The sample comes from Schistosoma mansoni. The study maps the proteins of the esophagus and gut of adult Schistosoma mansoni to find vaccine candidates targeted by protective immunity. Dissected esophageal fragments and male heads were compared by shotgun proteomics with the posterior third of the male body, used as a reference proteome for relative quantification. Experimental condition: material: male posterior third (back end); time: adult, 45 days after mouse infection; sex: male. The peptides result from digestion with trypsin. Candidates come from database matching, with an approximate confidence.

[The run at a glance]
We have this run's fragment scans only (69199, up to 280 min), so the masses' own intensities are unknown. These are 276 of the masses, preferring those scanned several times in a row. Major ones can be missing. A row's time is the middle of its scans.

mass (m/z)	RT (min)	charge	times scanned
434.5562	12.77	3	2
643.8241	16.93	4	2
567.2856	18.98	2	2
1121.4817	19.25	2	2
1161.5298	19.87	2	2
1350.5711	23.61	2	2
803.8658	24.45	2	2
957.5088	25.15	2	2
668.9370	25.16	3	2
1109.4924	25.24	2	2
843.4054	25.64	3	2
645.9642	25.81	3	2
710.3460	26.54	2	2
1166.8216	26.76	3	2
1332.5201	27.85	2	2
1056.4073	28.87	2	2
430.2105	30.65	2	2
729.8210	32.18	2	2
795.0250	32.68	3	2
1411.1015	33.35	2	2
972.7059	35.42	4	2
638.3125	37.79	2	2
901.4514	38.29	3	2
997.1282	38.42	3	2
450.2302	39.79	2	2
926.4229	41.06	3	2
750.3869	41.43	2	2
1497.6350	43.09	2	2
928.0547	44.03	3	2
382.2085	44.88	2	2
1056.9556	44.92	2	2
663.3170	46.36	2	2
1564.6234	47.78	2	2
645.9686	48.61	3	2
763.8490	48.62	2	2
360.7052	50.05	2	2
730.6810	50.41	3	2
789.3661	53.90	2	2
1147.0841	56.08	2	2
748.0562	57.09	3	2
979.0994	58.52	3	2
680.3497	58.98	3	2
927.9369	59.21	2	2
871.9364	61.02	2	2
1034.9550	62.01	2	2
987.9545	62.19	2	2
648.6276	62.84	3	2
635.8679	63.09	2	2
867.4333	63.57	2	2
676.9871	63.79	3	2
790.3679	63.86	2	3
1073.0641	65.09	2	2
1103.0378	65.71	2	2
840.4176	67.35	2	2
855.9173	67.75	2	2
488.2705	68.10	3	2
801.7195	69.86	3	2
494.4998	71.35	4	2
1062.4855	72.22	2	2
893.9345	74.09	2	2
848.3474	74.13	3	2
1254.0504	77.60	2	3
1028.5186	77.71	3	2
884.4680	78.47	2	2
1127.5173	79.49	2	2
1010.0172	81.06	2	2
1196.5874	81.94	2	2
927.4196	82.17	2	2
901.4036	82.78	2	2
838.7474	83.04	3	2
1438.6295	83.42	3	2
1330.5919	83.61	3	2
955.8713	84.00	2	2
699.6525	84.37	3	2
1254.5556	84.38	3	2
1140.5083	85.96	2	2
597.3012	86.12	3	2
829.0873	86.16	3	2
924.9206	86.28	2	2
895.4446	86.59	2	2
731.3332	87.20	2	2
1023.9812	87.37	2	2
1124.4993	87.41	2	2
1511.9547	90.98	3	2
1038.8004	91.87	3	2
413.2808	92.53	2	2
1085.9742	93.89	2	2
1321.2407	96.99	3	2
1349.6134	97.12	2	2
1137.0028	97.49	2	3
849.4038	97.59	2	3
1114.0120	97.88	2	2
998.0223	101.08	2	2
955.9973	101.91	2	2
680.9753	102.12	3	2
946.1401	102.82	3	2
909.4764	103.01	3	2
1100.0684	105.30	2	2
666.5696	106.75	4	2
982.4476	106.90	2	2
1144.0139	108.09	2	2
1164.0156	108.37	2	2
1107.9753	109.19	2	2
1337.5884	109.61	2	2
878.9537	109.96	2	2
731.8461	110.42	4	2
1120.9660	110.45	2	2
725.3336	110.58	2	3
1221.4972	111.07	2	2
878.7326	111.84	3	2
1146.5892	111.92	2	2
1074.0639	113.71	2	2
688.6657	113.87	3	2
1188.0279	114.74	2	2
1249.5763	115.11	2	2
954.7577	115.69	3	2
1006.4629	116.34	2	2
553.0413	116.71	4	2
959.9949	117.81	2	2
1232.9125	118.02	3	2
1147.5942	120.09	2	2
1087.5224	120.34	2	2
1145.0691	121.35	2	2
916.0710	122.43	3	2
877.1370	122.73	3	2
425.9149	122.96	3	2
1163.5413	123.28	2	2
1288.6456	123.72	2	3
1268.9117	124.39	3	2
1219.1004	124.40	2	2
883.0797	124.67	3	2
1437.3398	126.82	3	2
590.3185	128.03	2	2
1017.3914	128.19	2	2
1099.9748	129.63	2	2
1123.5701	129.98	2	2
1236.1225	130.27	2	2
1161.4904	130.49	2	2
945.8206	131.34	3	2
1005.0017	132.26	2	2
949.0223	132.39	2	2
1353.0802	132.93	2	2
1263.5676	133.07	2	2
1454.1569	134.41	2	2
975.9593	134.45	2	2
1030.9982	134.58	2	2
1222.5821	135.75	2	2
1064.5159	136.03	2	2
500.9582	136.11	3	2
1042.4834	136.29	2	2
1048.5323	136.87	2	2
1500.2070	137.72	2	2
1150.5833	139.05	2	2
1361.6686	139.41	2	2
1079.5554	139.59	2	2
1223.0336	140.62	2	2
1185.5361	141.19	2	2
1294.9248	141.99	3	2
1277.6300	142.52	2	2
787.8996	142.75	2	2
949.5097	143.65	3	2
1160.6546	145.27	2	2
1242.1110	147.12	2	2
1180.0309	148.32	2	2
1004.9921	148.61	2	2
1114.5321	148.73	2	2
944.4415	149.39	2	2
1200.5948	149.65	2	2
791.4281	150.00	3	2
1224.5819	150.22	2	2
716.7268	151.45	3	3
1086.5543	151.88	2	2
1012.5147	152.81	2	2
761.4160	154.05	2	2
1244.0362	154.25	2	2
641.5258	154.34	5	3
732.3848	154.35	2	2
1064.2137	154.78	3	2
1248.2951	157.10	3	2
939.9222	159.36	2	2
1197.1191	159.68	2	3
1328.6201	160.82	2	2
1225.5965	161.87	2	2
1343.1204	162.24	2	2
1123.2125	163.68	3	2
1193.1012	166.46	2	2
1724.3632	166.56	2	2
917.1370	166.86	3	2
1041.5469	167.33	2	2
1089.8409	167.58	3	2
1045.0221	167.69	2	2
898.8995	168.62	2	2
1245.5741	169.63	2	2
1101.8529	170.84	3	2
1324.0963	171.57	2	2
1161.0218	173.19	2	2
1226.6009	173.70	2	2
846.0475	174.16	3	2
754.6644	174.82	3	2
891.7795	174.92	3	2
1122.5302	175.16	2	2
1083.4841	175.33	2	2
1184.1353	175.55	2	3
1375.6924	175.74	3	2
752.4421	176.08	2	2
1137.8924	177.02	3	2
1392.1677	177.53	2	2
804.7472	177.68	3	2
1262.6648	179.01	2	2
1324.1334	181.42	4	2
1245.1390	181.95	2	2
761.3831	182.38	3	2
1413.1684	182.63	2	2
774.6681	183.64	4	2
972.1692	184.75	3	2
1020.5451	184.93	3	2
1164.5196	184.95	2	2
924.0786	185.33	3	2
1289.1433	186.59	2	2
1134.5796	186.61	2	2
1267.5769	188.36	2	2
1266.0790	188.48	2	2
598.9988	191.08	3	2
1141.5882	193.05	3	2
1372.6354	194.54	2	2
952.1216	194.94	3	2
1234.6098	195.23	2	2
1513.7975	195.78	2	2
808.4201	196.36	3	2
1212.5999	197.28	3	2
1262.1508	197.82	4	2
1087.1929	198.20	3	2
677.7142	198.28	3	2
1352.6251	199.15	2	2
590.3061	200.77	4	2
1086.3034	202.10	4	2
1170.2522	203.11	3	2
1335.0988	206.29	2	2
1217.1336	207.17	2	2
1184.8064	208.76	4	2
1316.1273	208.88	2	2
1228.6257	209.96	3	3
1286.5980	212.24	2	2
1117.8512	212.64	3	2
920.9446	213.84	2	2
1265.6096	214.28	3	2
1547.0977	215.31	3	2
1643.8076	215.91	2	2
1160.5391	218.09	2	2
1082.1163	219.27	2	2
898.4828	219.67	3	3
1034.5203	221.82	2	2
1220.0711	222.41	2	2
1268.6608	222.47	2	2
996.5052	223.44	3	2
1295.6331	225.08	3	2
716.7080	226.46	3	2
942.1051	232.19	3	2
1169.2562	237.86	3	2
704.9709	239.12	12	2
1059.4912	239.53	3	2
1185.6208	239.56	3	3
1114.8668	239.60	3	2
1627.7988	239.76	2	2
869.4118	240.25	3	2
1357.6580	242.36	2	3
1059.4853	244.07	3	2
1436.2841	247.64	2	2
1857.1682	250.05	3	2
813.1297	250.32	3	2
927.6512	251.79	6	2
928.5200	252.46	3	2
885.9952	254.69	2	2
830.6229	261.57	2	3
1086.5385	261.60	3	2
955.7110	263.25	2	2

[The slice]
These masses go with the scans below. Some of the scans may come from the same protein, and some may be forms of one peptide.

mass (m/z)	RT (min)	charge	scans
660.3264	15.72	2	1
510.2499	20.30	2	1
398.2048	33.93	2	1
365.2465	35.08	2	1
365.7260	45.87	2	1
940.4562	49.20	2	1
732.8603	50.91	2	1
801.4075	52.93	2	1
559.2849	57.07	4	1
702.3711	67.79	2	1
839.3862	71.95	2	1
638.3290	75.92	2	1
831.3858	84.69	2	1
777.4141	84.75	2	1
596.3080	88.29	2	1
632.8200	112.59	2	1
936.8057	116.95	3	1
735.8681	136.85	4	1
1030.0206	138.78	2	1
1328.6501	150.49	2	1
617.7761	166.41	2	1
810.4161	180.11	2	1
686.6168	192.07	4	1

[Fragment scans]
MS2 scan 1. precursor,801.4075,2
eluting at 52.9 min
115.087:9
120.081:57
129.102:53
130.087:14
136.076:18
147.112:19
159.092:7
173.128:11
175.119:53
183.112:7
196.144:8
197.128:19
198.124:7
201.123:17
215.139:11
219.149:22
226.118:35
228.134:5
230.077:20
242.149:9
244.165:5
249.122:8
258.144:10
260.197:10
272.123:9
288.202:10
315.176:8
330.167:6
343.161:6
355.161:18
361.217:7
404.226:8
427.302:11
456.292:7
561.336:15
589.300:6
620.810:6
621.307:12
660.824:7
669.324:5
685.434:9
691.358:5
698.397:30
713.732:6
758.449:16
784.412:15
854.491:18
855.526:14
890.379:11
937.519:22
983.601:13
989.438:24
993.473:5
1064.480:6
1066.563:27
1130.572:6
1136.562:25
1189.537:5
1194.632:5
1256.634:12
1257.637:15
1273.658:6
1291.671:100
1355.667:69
Assignment: FVPQEM[+15.9949]GVHTVSVR
Estimated confidence: very strong, 99%
From: Filamin (A0A3Q0KB95)
Assignments: 175.119 is y1, 361.217 is y3, 561.336 is y5, 698.397 is y6, 854.491 is y8, 1130.572 is y10, 1355.667 is y12, 621.307 is b11++, 937.519 is y9-CH4SO, 1066.563 is y10-CH4SO, 1194.632 is y11-CH4SO, 620.810 is y11-H2O++, 1291.671 is y12-CH4SO, 669.324 is y12-H2O++, 219.149 is a2, 355.161 is internal-PQE, 120.081 is F immonium

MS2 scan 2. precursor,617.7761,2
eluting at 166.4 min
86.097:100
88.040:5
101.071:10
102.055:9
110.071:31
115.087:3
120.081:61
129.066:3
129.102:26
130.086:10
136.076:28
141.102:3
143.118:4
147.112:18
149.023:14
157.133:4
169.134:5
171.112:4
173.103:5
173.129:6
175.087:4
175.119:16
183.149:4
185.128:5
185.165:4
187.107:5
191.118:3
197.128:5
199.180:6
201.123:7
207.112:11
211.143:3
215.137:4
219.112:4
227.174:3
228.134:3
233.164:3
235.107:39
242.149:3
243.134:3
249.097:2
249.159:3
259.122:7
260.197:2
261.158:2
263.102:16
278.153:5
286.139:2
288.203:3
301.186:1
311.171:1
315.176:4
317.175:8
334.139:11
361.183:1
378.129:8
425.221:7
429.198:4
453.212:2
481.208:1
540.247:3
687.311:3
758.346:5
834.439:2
Assignment: DFDVAFDFMK
Estimated confidence: very strong, 99%
From: 4a-hydroxytetrahydrobiopterin dehydratase (G4VKX2)
Assignments: 147.112 is y1, 278.153 is y2, 425.221 is y3, 540.247 is y4, 687.311 is y5, 758.346 is y6, 263.102 is b2, 378.129 is b3, 129.102 is y1-H2O, 130.086 is y1-NH3, 88.040 is a1, 235.107 is a2, 286.139 is internal-DVA, 334.139 is internal-AFD, 481.208 is internal-AFDF, 120.081 is F immonium

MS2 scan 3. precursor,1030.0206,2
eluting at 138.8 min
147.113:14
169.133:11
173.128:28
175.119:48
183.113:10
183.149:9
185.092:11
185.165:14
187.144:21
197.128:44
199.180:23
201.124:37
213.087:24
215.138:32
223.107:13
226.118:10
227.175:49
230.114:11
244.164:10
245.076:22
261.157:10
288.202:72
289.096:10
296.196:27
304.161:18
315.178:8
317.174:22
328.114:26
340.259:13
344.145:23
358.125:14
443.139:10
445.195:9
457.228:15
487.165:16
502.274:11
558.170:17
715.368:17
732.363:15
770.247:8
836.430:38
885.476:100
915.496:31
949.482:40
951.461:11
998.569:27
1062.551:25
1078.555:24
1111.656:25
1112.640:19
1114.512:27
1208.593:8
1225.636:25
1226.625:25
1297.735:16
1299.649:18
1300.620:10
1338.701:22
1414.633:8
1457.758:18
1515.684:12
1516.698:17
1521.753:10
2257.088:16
Assignment: ISENNYLFYGGGGASIGIAR
Estimated confidence: strong, 90%
From: Putative malic enzyme (A0A3Q0KMA4)
Assignments: 175.119 is y1, 915.496 is y11, 1078.555 is y12, 1225.636 is y13, 1338.701 is y14, 201.124 is b2, 1208.593 is y13-NH3, 183.113 is b2-H2O, 173.128 is a2

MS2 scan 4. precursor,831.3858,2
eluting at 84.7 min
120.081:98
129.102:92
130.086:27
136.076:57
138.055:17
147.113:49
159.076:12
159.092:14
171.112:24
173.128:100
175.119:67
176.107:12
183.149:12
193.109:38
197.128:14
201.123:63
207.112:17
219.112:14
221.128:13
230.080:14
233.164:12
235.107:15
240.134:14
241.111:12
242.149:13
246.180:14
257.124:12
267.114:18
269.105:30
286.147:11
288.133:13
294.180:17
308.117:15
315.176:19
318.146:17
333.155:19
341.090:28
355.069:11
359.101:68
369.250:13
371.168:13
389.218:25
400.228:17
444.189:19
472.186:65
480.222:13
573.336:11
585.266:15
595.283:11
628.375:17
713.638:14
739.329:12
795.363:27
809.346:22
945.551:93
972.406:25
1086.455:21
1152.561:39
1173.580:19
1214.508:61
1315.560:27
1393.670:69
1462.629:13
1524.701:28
Assignment: HMGYGQYSISYTVR
Estimated confidence: strong, 90%
From: Filamin (A0A3Q0KB95)
Assignments: 175.119 is y1, 1173.580 is y10, 1393.670 is y12, 1524.701 is y13, 269.105 is b2, 308.117 is b3-H2O, 241.111 is a2, 136.076 is Y immonium

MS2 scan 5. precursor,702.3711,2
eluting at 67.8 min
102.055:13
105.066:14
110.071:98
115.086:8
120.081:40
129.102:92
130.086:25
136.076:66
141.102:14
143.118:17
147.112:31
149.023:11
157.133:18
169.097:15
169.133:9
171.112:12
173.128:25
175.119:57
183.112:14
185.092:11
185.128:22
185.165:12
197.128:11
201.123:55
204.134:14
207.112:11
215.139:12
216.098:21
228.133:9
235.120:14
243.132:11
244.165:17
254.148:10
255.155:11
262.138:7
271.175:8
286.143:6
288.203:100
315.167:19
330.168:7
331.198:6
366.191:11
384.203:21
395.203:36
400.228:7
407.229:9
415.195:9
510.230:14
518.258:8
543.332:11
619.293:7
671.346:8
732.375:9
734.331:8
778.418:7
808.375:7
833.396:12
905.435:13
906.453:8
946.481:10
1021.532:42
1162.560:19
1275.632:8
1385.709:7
Assignment: KLSELVTDDDIR
Estimated confidence: very strong, 99%
From: Putative malic enzyme (A0A3Q0KMA4)
Assignments: 175.119 is y1, 288.203 is y2, 518.258 is y4, 734.331 is y6, 833.396 is y7, 946.481 is y8, 1162.560 is y10, 1275.632 is y11, 271.175 is y2-NH3, 102.055 is E immonium

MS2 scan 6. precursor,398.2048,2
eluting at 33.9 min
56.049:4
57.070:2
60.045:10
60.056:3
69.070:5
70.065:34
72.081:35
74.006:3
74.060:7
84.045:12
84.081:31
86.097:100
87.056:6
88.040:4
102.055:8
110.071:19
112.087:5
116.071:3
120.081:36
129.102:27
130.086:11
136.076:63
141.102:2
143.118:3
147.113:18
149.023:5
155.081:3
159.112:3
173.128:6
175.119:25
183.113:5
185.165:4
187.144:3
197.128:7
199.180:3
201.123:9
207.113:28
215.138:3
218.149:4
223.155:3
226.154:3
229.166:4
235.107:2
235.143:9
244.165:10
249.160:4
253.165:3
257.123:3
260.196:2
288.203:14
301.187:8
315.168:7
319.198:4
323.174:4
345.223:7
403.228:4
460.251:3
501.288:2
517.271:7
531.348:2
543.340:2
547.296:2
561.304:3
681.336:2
Assignment: SFYPGPK
Estimated confidence: strong, 90%
From: Circulating cathodic antigen (O02197)
Assignments: 147.113 is y1, 244.165 is y2, 301.187 is y3, 561.304 is y5, 235.107 is b2, 129.102 is y1-H2O, 130.086 is y1-NH3, 226.154 is y2-H2O, 60.045 is a1, 207.113 is a2, 70.065 is P immonium, 84.081 is K-NH3 immonium, 120.081 is F immonium, 136.076 is Y immonium

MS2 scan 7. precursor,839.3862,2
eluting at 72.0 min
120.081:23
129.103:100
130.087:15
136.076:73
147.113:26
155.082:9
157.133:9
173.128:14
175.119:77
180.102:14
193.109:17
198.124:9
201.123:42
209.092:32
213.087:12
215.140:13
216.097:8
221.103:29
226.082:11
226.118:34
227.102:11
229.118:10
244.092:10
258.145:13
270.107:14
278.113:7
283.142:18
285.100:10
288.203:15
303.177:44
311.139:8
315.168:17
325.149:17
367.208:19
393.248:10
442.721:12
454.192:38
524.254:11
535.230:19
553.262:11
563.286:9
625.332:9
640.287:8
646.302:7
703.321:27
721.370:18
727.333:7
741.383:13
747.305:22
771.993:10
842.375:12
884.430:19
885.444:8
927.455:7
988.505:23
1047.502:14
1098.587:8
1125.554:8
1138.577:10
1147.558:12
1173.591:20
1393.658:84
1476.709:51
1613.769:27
Against scan 4, this peptide measures about 16.00 Da heavier. Shared peaks include scan 4's y1, y10 and y12. Moved by the same mass: scan 4's b2 to 285.100.
Assignment: HM[+15.9949]GYGQYSISYTVR
Estimated confidence: strong, 90%
From: Filamin (A0A3Q0KB95)
Assignments: 175.119 is y1, 625.332 is y5, 988.505 is y8, 1173.591 is y10, 1393.658 is y12, 285.100 is b2, 1476.709 is y13-CH4SO, 221.103 is b2-CH4SO, 278.113 is internal-GYG, 136.076 is Y immonium

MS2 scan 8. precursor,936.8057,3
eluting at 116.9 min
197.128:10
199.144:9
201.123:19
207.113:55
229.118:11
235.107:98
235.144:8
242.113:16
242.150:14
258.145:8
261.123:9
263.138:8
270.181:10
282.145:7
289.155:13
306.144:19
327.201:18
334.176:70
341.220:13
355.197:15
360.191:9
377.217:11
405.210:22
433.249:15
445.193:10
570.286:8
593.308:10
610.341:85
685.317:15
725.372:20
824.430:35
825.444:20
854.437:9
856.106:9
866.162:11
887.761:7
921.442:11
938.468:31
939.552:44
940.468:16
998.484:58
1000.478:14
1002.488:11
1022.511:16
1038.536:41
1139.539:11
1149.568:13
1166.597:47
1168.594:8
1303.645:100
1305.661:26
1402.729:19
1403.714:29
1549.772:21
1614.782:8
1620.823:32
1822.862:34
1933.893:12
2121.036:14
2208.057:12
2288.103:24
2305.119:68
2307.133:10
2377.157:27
Assignment: AYVVAPSGIQSDAFVHQVDVDQHAVR
Estimated confidence: very strong, 99%
From: Filamin (A0A3Q0KB95)
Assignments: 610.341 is y5, 725.372 is y6, 824.430 is y7, 1038.536 is y9, 1166.597 is y10, 1303.645 is y11, 1402.729 is y12, 1549.772 is y13, 1620.823 is y14, 1822.862 is y16, 2121.036 is y19, 2208.057 is y20, 2305.119 is y21, 235.107 is b2, 334.176 is b3, 433.249 is b4, 593.308 is y5-NH3, 921.442 is y8-H2O, 1149.568 is y10-NH3, 1933.893 is y17-NH3, 2288.103 is y21-NH3, 207.113 is a2, 199.144 is internal-VV, 235.144 is internal-YV-CO, 242.113 is internal-PSG, 242.150 is internal-IQ, 258.145 is internal-SGI, 263.138 is internal-YV, 270.181 is internal-VVA, 355.197 is internal-VAPS, 570.286 is internal-PSGIQS

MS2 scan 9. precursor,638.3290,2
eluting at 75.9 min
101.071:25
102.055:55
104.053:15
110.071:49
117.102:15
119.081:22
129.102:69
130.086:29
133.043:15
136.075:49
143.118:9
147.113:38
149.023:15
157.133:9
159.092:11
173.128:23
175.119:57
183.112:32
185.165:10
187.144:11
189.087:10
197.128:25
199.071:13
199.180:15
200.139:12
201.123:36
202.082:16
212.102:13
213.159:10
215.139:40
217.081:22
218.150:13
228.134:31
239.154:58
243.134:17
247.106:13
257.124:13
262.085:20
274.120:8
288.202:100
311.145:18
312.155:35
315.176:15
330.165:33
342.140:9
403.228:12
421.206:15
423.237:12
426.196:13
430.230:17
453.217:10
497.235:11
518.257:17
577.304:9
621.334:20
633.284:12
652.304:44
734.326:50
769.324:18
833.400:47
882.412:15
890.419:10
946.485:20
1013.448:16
Relative to scan 5, this peptide measures about 128.08 Da lighter. The peaks in common include scan 5's y1, y2, y4, y6, y7 and y8.
Assignment: LSELVTDDDIR
Estimated confidence: strong, 90%
From: Putative malic enzyme (A0A3Q0KMA4)
Assignments: 175.119 is y1, 288.202 is y2, 403.228 is y3, 518.257 is y4, 633.284 is y5, 734.326 is y6, 833.400 is y7, 946.485 is y8, 201.123 is b2, 330.165 is b3, 183.112 is b2-H2O, 312.155 is b3-H2O, 173.128 is a2, 102.055 is E immonium

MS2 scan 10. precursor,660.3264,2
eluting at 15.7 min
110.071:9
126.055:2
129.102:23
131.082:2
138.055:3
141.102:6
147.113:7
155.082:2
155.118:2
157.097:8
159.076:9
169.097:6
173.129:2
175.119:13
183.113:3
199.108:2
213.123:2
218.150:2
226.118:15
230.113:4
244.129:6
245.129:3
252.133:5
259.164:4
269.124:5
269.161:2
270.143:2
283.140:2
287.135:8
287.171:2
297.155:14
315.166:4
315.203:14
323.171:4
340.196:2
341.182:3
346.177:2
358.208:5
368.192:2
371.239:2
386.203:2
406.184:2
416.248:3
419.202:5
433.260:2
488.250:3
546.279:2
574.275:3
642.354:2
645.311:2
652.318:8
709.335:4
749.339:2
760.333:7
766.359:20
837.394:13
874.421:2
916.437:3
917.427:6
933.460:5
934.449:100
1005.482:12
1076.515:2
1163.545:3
Assignment: no reliable match

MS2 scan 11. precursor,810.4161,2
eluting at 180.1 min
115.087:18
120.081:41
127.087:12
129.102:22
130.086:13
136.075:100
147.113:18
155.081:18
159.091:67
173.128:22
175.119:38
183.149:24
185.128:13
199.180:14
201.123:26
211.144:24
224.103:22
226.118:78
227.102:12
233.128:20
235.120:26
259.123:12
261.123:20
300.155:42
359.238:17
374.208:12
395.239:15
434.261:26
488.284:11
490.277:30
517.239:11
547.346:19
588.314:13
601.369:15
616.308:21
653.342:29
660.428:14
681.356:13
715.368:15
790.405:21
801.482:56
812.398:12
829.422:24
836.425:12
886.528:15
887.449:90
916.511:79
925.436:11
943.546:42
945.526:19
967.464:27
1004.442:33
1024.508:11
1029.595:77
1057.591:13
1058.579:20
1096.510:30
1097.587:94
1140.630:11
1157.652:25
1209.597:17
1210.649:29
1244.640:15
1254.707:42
Assignment: SDYPQIDSLLEAIR
Estimated confidence: very strong, 99%
From: Putative malic enzyme (A0A3Q0KMA4)
Assignments: 175.119 is y1, 359.238 is y3, 488.284 is y4, 601.369 is y5, 801.482 is y7, 916.511 is y8, 1029.595 is y9, 1157.652 is y10, 1254.707 is y11, 1140.630 is y10-NH3, 136.075 is Y immonium

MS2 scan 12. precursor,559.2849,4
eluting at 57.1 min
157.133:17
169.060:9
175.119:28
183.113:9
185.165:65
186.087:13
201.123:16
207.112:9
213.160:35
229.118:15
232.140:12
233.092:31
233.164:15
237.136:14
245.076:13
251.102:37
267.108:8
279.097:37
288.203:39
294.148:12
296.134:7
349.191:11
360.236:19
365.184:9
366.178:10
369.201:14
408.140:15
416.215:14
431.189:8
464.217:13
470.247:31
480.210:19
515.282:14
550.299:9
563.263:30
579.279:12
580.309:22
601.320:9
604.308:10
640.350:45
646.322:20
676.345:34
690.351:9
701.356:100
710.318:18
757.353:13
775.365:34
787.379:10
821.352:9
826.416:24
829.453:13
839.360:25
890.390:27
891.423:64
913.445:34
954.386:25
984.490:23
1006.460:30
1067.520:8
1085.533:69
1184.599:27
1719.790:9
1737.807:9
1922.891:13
Assignment: VLVGQEETGHVTASGEGLTHGR
Estimated confidence: very strong, 99%
From: Filamin (A0A3Q0KB95)
Assignments: 175.119 is y1, 232.140 is y2, 369.201 is y3, 470.247 is y4, 640.350 is y6, 826.416 is y8, 984.490 is y10, 1085.533 is y11, 1184.599 is y12, 1737.807 is y17, 1922.891 is y19, 213.160 is b2, 1067.520 is y11-H2O, 1719.790 is y17-H2O, 185.165 is a2, 296.134 is internal-TGH
Probable second peptide in the scan: YDEMVDAM[+15.9949]K (2+, m/z 559.23): 279.097 is b2, 294.148 is y2, 365.184 is y3, 408.140 is b3, 480.210 is y4, 579.279 is y5, 710.318 is y6, 839.360 is y7, 954.386 is y8

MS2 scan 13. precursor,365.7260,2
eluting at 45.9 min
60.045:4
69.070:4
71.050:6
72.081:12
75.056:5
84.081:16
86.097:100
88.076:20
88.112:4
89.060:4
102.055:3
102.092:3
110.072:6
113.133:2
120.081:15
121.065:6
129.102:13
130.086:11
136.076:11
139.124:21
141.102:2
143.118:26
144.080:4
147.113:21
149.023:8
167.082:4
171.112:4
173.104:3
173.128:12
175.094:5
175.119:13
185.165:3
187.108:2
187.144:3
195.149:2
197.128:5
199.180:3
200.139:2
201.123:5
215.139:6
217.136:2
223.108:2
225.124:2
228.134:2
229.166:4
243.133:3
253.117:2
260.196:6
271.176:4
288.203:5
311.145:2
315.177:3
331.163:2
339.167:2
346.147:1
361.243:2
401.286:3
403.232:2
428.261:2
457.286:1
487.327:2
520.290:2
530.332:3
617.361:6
Assignment: ISVNGIK
Estimated confidence: weak, 40%
Lower-ranked matches: none of these [weak, 60%]
Assignments: 147.113 is y1, 260.196 is y2, 530.332 is y5, 617.361 is y6, 201.123 is b2, 129.102 is y1-H2O, 130.086 is y1-NH3, 173.128 is a2, 60.045 is S immonium, 72.081 is V immonium, 84.081 is K-NH3 immonium, 86.097 is L/I immonium

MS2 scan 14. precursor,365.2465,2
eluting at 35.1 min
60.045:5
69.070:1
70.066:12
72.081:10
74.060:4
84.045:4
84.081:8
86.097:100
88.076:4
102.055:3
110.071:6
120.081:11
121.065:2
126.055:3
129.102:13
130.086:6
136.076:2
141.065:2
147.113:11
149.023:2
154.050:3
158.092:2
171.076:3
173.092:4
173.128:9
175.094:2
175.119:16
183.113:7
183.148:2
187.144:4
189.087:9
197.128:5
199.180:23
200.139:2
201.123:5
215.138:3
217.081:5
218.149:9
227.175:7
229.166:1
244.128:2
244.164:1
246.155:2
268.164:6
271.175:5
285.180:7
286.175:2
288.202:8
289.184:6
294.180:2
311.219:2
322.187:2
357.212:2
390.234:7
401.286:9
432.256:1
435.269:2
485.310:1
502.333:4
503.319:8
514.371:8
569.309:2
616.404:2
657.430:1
Assignment: LLLTAAK
Estimated confidence: very strong, 99%
From: Putative malic enzyme (A0A3Q0KMA4)
Assignments: 147.113 is y1, 218.149 is y2, 289.184 is y3, 390.234 is y4, 503.319 is y5, 616.404 is y6, 227.175 is b2, 129.102 is y1-H2O, 130.086 is y1-NH3, 200.139 is y2-H2O, 201.123 is y2-NH3, 271.175 is y3-H2O, 485.310 is y5-H2O, 199.180 is a2, 173.092 is internal-TA, 187.144 is internal-LT-CO, 197.128 is internal-LT-H2O, 215.138 is internal-LT, 244.128 is internal-TAA, 268.164 is internal-LTA-H2O, 286.175 is internal-LTA, 357.212 is internal-LTAA, 74.060 is T immonium, 84.081 is K-NH3 immonium, 86.097 is L/I immonium

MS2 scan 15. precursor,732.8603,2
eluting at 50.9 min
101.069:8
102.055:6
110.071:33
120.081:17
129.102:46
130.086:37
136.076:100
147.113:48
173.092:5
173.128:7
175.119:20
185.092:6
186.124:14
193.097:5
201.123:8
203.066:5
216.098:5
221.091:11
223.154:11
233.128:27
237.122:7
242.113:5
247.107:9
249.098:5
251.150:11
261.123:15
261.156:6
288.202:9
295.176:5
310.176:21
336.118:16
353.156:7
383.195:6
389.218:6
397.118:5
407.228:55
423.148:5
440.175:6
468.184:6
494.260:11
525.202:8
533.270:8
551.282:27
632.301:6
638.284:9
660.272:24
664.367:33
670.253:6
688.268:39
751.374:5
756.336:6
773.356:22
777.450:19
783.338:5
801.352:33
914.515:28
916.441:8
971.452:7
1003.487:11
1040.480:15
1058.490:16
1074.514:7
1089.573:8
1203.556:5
Assignment: YGDSQHIIGSPYK
Estimated confidence: very strong, 99%
From: Filamin (A0A3Q0KB95)
Assignments: 147.113 is y1, 310.176 is y2, 407.228 is y3, 494.260 is y4, 551.282 is y5, 664.367 is y6, 777.450 is y7, 914.515 is y8, 221.091 is b2, 336.118 is b3, 423.148 is b4, 688.268 is b6, 801.352 is b7, 971.452 is b9, 1058.490 is b10, 129.102 is y1-H2O, 130.086 is y1-NH3, 389.218 is y3-H2O, 533.270 is y5-H2O, 670.253 is b6-H2O, 783.338 is b7-H2O, 1040.480 is b10-H2O, 193.097 is a2, 660.272 is a6, 773.356 is a7, 185.092 is internal-SP, 203.066 is internal-DS, 216.098 is internal-SQ, 223.154 is internal-HI-CO, 233.128 is internal-PY-CO, 242.113 is internal-GSP, 251.150 is internal-HI, 261.123 is internal-PY, 353.156 is internal-SQH, 468.184 is internal-DSQH, 110.071 is H immonium, 136.076 is Y immonium

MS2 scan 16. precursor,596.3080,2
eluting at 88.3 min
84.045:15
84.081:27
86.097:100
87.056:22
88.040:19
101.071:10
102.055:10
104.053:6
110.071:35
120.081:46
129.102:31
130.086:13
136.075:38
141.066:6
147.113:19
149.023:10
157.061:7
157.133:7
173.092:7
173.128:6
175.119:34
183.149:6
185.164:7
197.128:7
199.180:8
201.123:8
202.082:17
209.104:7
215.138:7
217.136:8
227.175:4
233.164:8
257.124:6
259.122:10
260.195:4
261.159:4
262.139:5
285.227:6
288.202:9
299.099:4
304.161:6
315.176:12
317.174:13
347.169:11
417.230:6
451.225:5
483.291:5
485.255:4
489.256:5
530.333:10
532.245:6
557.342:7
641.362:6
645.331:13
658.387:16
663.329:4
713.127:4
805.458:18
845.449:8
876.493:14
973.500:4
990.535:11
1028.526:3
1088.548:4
Assignment: NSNAFQLLER
Estimated confidence: very strong, 99%
From: Putative malic enzyme (A0A3Q0KMA4)
Assignments: 175.119 is y1, 304.161 is y2, 530.333 is y4, 658.387 is y5, 805.458 is y6, 876.493 is y7, 990.535 is y8, 202.082 is b2, 641.362 is y5-NH3, 973.500 is y8-NH3, 299.099 is b3-NH3, 87.056 is a1, 347.169 is internal-AFQ, 84.045 is E-H2O immonium, 86.097 is L/I immonium, 101.071 is Q immonium, 102.055 is E immonium, 120.081 is F immonium

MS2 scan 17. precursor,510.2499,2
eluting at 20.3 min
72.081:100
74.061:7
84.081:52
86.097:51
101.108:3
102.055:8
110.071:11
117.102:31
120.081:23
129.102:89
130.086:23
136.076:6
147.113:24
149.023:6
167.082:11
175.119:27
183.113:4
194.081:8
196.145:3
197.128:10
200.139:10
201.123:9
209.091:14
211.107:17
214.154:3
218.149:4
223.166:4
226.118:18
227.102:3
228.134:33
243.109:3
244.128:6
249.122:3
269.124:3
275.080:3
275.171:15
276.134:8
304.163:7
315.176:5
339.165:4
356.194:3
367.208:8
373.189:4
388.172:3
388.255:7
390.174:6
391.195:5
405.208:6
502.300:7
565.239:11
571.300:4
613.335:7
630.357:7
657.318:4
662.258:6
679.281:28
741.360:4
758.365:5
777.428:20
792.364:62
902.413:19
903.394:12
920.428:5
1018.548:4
Assignment: VQLNC[+57.0215]TER
Estimated confidence: very strong, 99%
From: Filamin (A0A3Q0KB95)
Assignments: 175.119 is y1, 304.163 is y2, 405.208 is y3, 565.239 is y4, 679.281 is y5, 792.364 is y6, 920.428 is y7, 228.134 is b2, 662.258 is y5-NH3, 388.172 is y6-NH3++, 902.413 is y7-H2O, 903.394 is y7-NH3, 211.107 is b2-NH3, 200.139 is a2, 275.080 is internal-NC[+57.0215], 356.194 is internal-QLN, 72.081 is V immonium, 74.061 is T immonium, 86.097 is L/I immonium, 102.055 is E immonium
Probable second peptide in the scan: DKFQNIGAK (2+, m/z 510.78): 147.113 is y1, 218.149 is y2, 244.128 is b2, 275.171 is y3, 388.255 is y4, 391.195 is b3, 502.300 is y5, 630.357 is y6, 777.428 is y7

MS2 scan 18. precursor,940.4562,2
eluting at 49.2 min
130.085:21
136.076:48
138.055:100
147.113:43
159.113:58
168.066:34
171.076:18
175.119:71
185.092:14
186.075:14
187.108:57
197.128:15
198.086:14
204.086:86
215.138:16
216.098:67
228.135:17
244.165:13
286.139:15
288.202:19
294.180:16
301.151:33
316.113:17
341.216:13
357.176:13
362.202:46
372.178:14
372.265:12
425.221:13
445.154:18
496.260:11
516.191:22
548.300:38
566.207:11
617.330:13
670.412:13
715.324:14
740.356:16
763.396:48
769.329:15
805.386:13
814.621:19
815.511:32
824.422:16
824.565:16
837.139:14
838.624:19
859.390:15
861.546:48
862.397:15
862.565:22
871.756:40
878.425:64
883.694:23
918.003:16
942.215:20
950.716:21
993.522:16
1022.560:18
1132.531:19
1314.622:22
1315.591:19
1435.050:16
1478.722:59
Assignment: SVNTPSTNSIDSQSVSQK isolated at M+1
Estimated confidence: moderate, 70%
Lower-ranked matches: SVNTPSTN[+0.9840]SIDSQSVSQK [very weak, 20%]
The 1 Da shift has two readings: isotope or deamidation.
From: Circulating cathodic antigen (O02197)
Assignments, taking the likeliest candidate: 147.113 is y1, 362.202 is y3, 548.300 is y5, 763.396 is y7, 878.425 is y8, 496.260 is y9++, 187.108 is b2, 301.151 is b3, 130.085 is y1-NH3, 159.113 is a2, 286.139 is internal-TPS

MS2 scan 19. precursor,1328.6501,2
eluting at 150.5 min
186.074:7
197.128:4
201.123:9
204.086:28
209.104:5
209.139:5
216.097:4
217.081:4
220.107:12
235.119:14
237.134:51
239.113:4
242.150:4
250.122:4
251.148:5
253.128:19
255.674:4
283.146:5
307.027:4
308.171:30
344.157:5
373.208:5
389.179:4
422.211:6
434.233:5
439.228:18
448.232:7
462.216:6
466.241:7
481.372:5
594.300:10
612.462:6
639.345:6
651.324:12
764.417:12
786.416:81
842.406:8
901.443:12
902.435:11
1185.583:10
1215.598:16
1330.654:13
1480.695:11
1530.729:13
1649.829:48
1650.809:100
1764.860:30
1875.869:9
Assignment: VHATGQGLQN[+0.9840]GLTYSLNDFSIYTR
Estimated confidence: moderate, 80%
Lower-ranked matches: VHATGQGLQNGLTYSLN[+0.9840]DFSIYTR [very weak, 5%]
The site of the modification is ambiguous.
From: Filamin (A0A3Q0KB95)
Assignments, taking the likeliest candidate: 439.228 is y3, 639.345 is y5, 786.416 is y6, 901.443 is y7, 1215.598 is y10, 1649.829 is y14, 1764.860 is y15, 237.134 is b2, 308.171 is b3, 466.241 is b5, 594.300 is b6, 651.324 is b7, 764.417 is b8, 422.211 is y3-NH3, 1875.869 is y16-NH3, 448.232 is b5-H2O, 209.139 is a2, 201.123 is internal-SL, 209.104 is internal-HA, 242.150 is internal-LQ, 344.157 is internal-TGQG

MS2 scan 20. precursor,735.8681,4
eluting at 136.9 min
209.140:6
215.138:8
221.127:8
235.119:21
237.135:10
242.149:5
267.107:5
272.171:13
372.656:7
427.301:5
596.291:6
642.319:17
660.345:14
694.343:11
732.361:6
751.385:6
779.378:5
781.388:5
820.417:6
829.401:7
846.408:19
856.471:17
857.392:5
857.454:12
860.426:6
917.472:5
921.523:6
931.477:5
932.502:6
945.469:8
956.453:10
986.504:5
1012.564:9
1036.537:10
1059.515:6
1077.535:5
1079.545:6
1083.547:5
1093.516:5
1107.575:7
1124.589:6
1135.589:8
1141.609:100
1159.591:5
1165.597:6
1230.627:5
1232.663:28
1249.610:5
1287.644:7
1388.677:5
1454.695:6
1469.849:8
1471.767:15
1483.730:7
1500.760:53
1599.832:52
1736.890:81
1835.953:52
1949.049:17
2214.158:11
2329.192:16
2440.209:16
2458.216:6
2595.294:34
Assignment: FTPHEN[+0.9840]GAHLVHVLMDERPVPGSPFR
Estimated confidence: strong, 95%
From: Filamin (A0A3Q0KB95)
Assignments: 660.345 is y6, 856.471 is y8, 1012.564 is y9, 1141.609 is y10, 694.343 is y12++, 1500.760 is y13, 1599.832 is y14, 1736.890 is y15, 1835.953 is y16, 1949.049 is y17, 2214.158 is y20, 1107.575 is y20++, 2329.192 is y21, 2458.216 is y22, 2595.294 is y23, 1124.589 is y10-NH3, 1483.730 is y13-NH3, 860.426 is y15-NH3++, 2440.209 is y22-H2O, 1388.677 is y25-NH3++, 221.127 is a2, 209.140 is internal-VH-CO, 235.119 is internal-PH, 237.135 is internal-VH, 267.107 is internal-HE

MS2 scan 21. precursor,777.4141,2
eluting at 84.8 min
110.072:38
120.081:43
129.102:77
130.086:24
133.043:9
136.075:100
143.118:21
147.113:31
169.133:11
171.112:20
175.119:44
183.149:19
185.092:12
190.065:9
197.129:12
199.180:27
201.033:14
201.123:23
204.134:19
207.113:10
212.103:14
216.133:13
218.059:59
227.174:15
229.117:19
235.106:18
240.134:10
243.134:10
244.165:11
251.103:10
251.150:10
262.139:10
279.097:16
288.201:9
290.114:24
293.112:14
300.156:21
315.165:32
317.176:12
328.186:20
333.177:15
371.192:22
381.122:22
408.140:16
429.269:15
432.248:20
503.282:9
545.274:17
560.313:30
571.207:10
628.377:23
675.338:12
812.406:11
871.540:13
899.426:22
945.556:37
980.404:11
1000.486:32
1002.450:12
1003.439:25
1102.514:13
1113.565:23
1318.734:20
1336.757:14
Assignment: VDILLTSHDAGGLSR
Estimated confidence: very strong, 99%
From: 4a-hydroxytetrahydrobiopterin dehydratase (G4VKX2)
Assignments: 175.119 is y1, 560.313 is y6, 675.338 is y7, 812.406 is y8, 899.426 is y9, 1000.486 is y10, 1113.565 is y11, 328.186 is b3, 110.072 is H immonium

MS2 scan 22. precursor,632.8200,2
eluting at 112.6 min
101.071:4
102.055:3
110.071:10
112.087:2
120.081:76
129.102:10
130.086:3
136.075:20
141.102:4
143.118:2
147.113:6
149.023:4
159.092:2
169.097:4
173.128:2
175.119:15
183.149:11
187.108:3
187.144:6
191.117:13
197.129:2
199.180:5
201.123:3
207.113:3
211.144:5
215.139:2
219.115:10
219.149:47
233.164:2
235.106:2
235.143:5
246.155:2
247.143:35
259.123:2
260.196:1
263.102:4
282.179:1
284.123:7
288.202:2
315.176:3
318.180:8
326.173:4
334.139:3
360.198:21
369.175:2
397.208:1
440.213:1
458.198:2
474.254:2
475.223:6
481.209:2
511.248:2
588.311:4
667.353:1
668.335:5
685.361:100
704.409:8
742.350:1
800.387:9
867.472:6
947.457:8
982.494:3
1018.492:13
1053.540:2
Assignment: VFAFDPIDNAR
Estimated confidence: very strong, 99%
From: Transmembrane protein (A0A3Q0KRF7)
Assignments: 175.119 is y1, 246.155 is y2, 360.198 is y3, 475.223 is y4, 588.311 is y5, 685.361 is y6, 800.387 is y7, 947.457 is y8, 1018.492 is y9, 247.143 is b2, 318.180 is b3, 458.198 is y4-NH3, 667.353 is y6-H2O, 668.335 is y6-NH3, 219.149 is a2, 183.149 is internal-PI-CO, 211.144 is internal-PI, 235.106 is internal-FD-CO, 263.102 is internal-FD, 326.173 is internal-DPI, 334.139 is internal-AFD, 440.213 is internal-PIDN, 481.209 is internal-FAFD, 511.248 is internal-PIDNA, 112.087 is R-NH3 immonium, 120.081 is F immonium

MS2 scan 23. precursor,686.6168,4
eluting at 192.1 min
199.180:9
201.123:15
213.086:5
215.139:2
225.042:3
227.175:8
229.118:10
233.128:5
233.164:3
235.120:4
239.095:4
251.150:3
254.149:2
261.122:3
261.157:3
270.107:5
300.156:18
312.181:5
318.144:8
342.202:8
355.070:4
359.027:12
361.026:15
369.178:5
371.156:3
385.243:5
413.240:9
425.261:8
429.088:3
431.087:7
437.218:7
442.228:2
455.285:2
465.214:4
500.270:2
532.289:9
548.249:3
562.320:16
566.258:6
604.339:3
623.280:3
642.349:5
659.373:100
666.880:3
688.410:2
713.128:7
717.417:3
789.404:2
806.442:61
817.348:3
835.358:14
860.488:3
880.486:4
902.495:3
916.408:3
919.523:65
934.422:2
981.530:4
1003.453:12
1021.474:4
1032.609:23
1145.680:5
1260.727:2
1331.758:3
Assignment: unassigned

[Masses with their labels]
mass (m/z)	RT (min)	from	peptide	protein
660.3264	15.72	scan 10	unlabelled	-
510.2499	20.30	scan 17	VQLNC[+57.0215]TER	Filamin (A0A3Q0KB95)
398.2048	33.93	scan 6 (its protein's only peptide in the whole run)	SFYPGPK	Circulating cathodic antigen (O02197) (rests on one peptide)
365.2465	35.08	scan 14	LLLTAAK	Putative malic enzyme (A0A3Q0KMA4)
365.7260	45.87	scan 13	ISVNGIK (only a guess)	-
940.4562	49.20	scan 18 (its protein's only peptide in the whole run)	SVNTPSTNSIDSQSVSQK isolated at M+1 (uncertain)	Circulating cathodic antigen (O02197) (rests on one peptide)
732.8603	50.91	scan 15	YGDSQHIIGSPYK	Filamin (A0A3Q0KB95)
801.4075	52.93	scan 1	FVPQEM[+15.9949]GVHTVSVR	Filamin (A0A3Q0KB95)
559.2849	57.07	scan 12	VLVGQEETGHVTASGEGLTHGR	Filamin (A0A3Q0KB95)
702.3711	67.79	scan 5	KLSELVTDDDIR	Putative malic enzyme (A0A3Q0KMA4)
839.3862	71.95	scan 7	HM[+15.9949]GYGQYSISYTVR	Filamin (A0A3Q0KB95)
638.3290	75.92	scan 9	LSELVTDDDIR	Putative malic enzyme (A0A3Q0KMA4)
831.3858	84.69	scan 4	HMGYGQYSISYTVR	Filamin (A0A3Q0KB95)
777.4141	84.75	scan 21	VDILLTSHDAGGLSR	4a-hydroxytetrahydrobiopterin dehydratase (G4VKX2)
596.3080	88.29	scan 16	NSNAFQLLER	Putative malic enzyme (A0A3Q0KMA4)
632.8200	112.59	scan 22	VFAFDPIDNAR	Transmembrane protein (A0A3Q0KRF7)
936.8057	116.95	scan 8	AYVVAPSGIQSDAFVHQVDVDQHAVR	Filamin (A0A3Q0KB95)
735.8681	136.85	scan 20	FTPHEN[+0.9840]GAHLVHVLMDERPVPGSPFR	Filamin (A0A3Q0KB95)
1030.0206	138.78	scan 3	ISENNYLFYGGGGASIGIAR	Putative malic enzyme (A0A3Q0KMA4)
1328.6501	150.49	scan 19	VHATGQGLQN[+0.9840]GLTYSLNDFSIYTR (site uncertain)	Filamin (A0A3Q0KB95)
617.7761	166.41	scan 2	DFDVAFDFMK	4a-hydroxytetrahydrobiopterin dehydratase (G4VKX2)
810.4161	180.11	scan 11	SDYPQIDSLLEAIR	Putative malic enzyme (A0A3Q0KMA4)
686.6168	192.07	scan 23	unlabelled	-

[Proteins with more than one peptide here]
- Scans 1, 4, 7, 8, 12, 15, 17, 19 and 20: 8 peptides of Filamin (A0A3Q0KB95). These scans cover residues 2040-2053, 2079-2102, 2210-2283, 2312-2319, 2341-2353 and 2444-2457 of its 2483 residues.
- Scans 2 and 21: 2 peptides of 4a-hydroxytetrahydrobiopterin dehydratase (G4VKX2). These scans cover residues 71-80 and 102-116 of its 135 residues.
- Scans 3, 5, 9, 11, 14 and 16: 6 peptides of Putative malic enzyme (A0A3Q0KMA4). These scans cover residues 254-263, 297-316, 361-374 and 482-500 of its 564 residues.
- Scans 6 and 18: 2 peptides of Circulating cathodic antigen (O02197). These scans cover residues 146-170 of its 347 residues.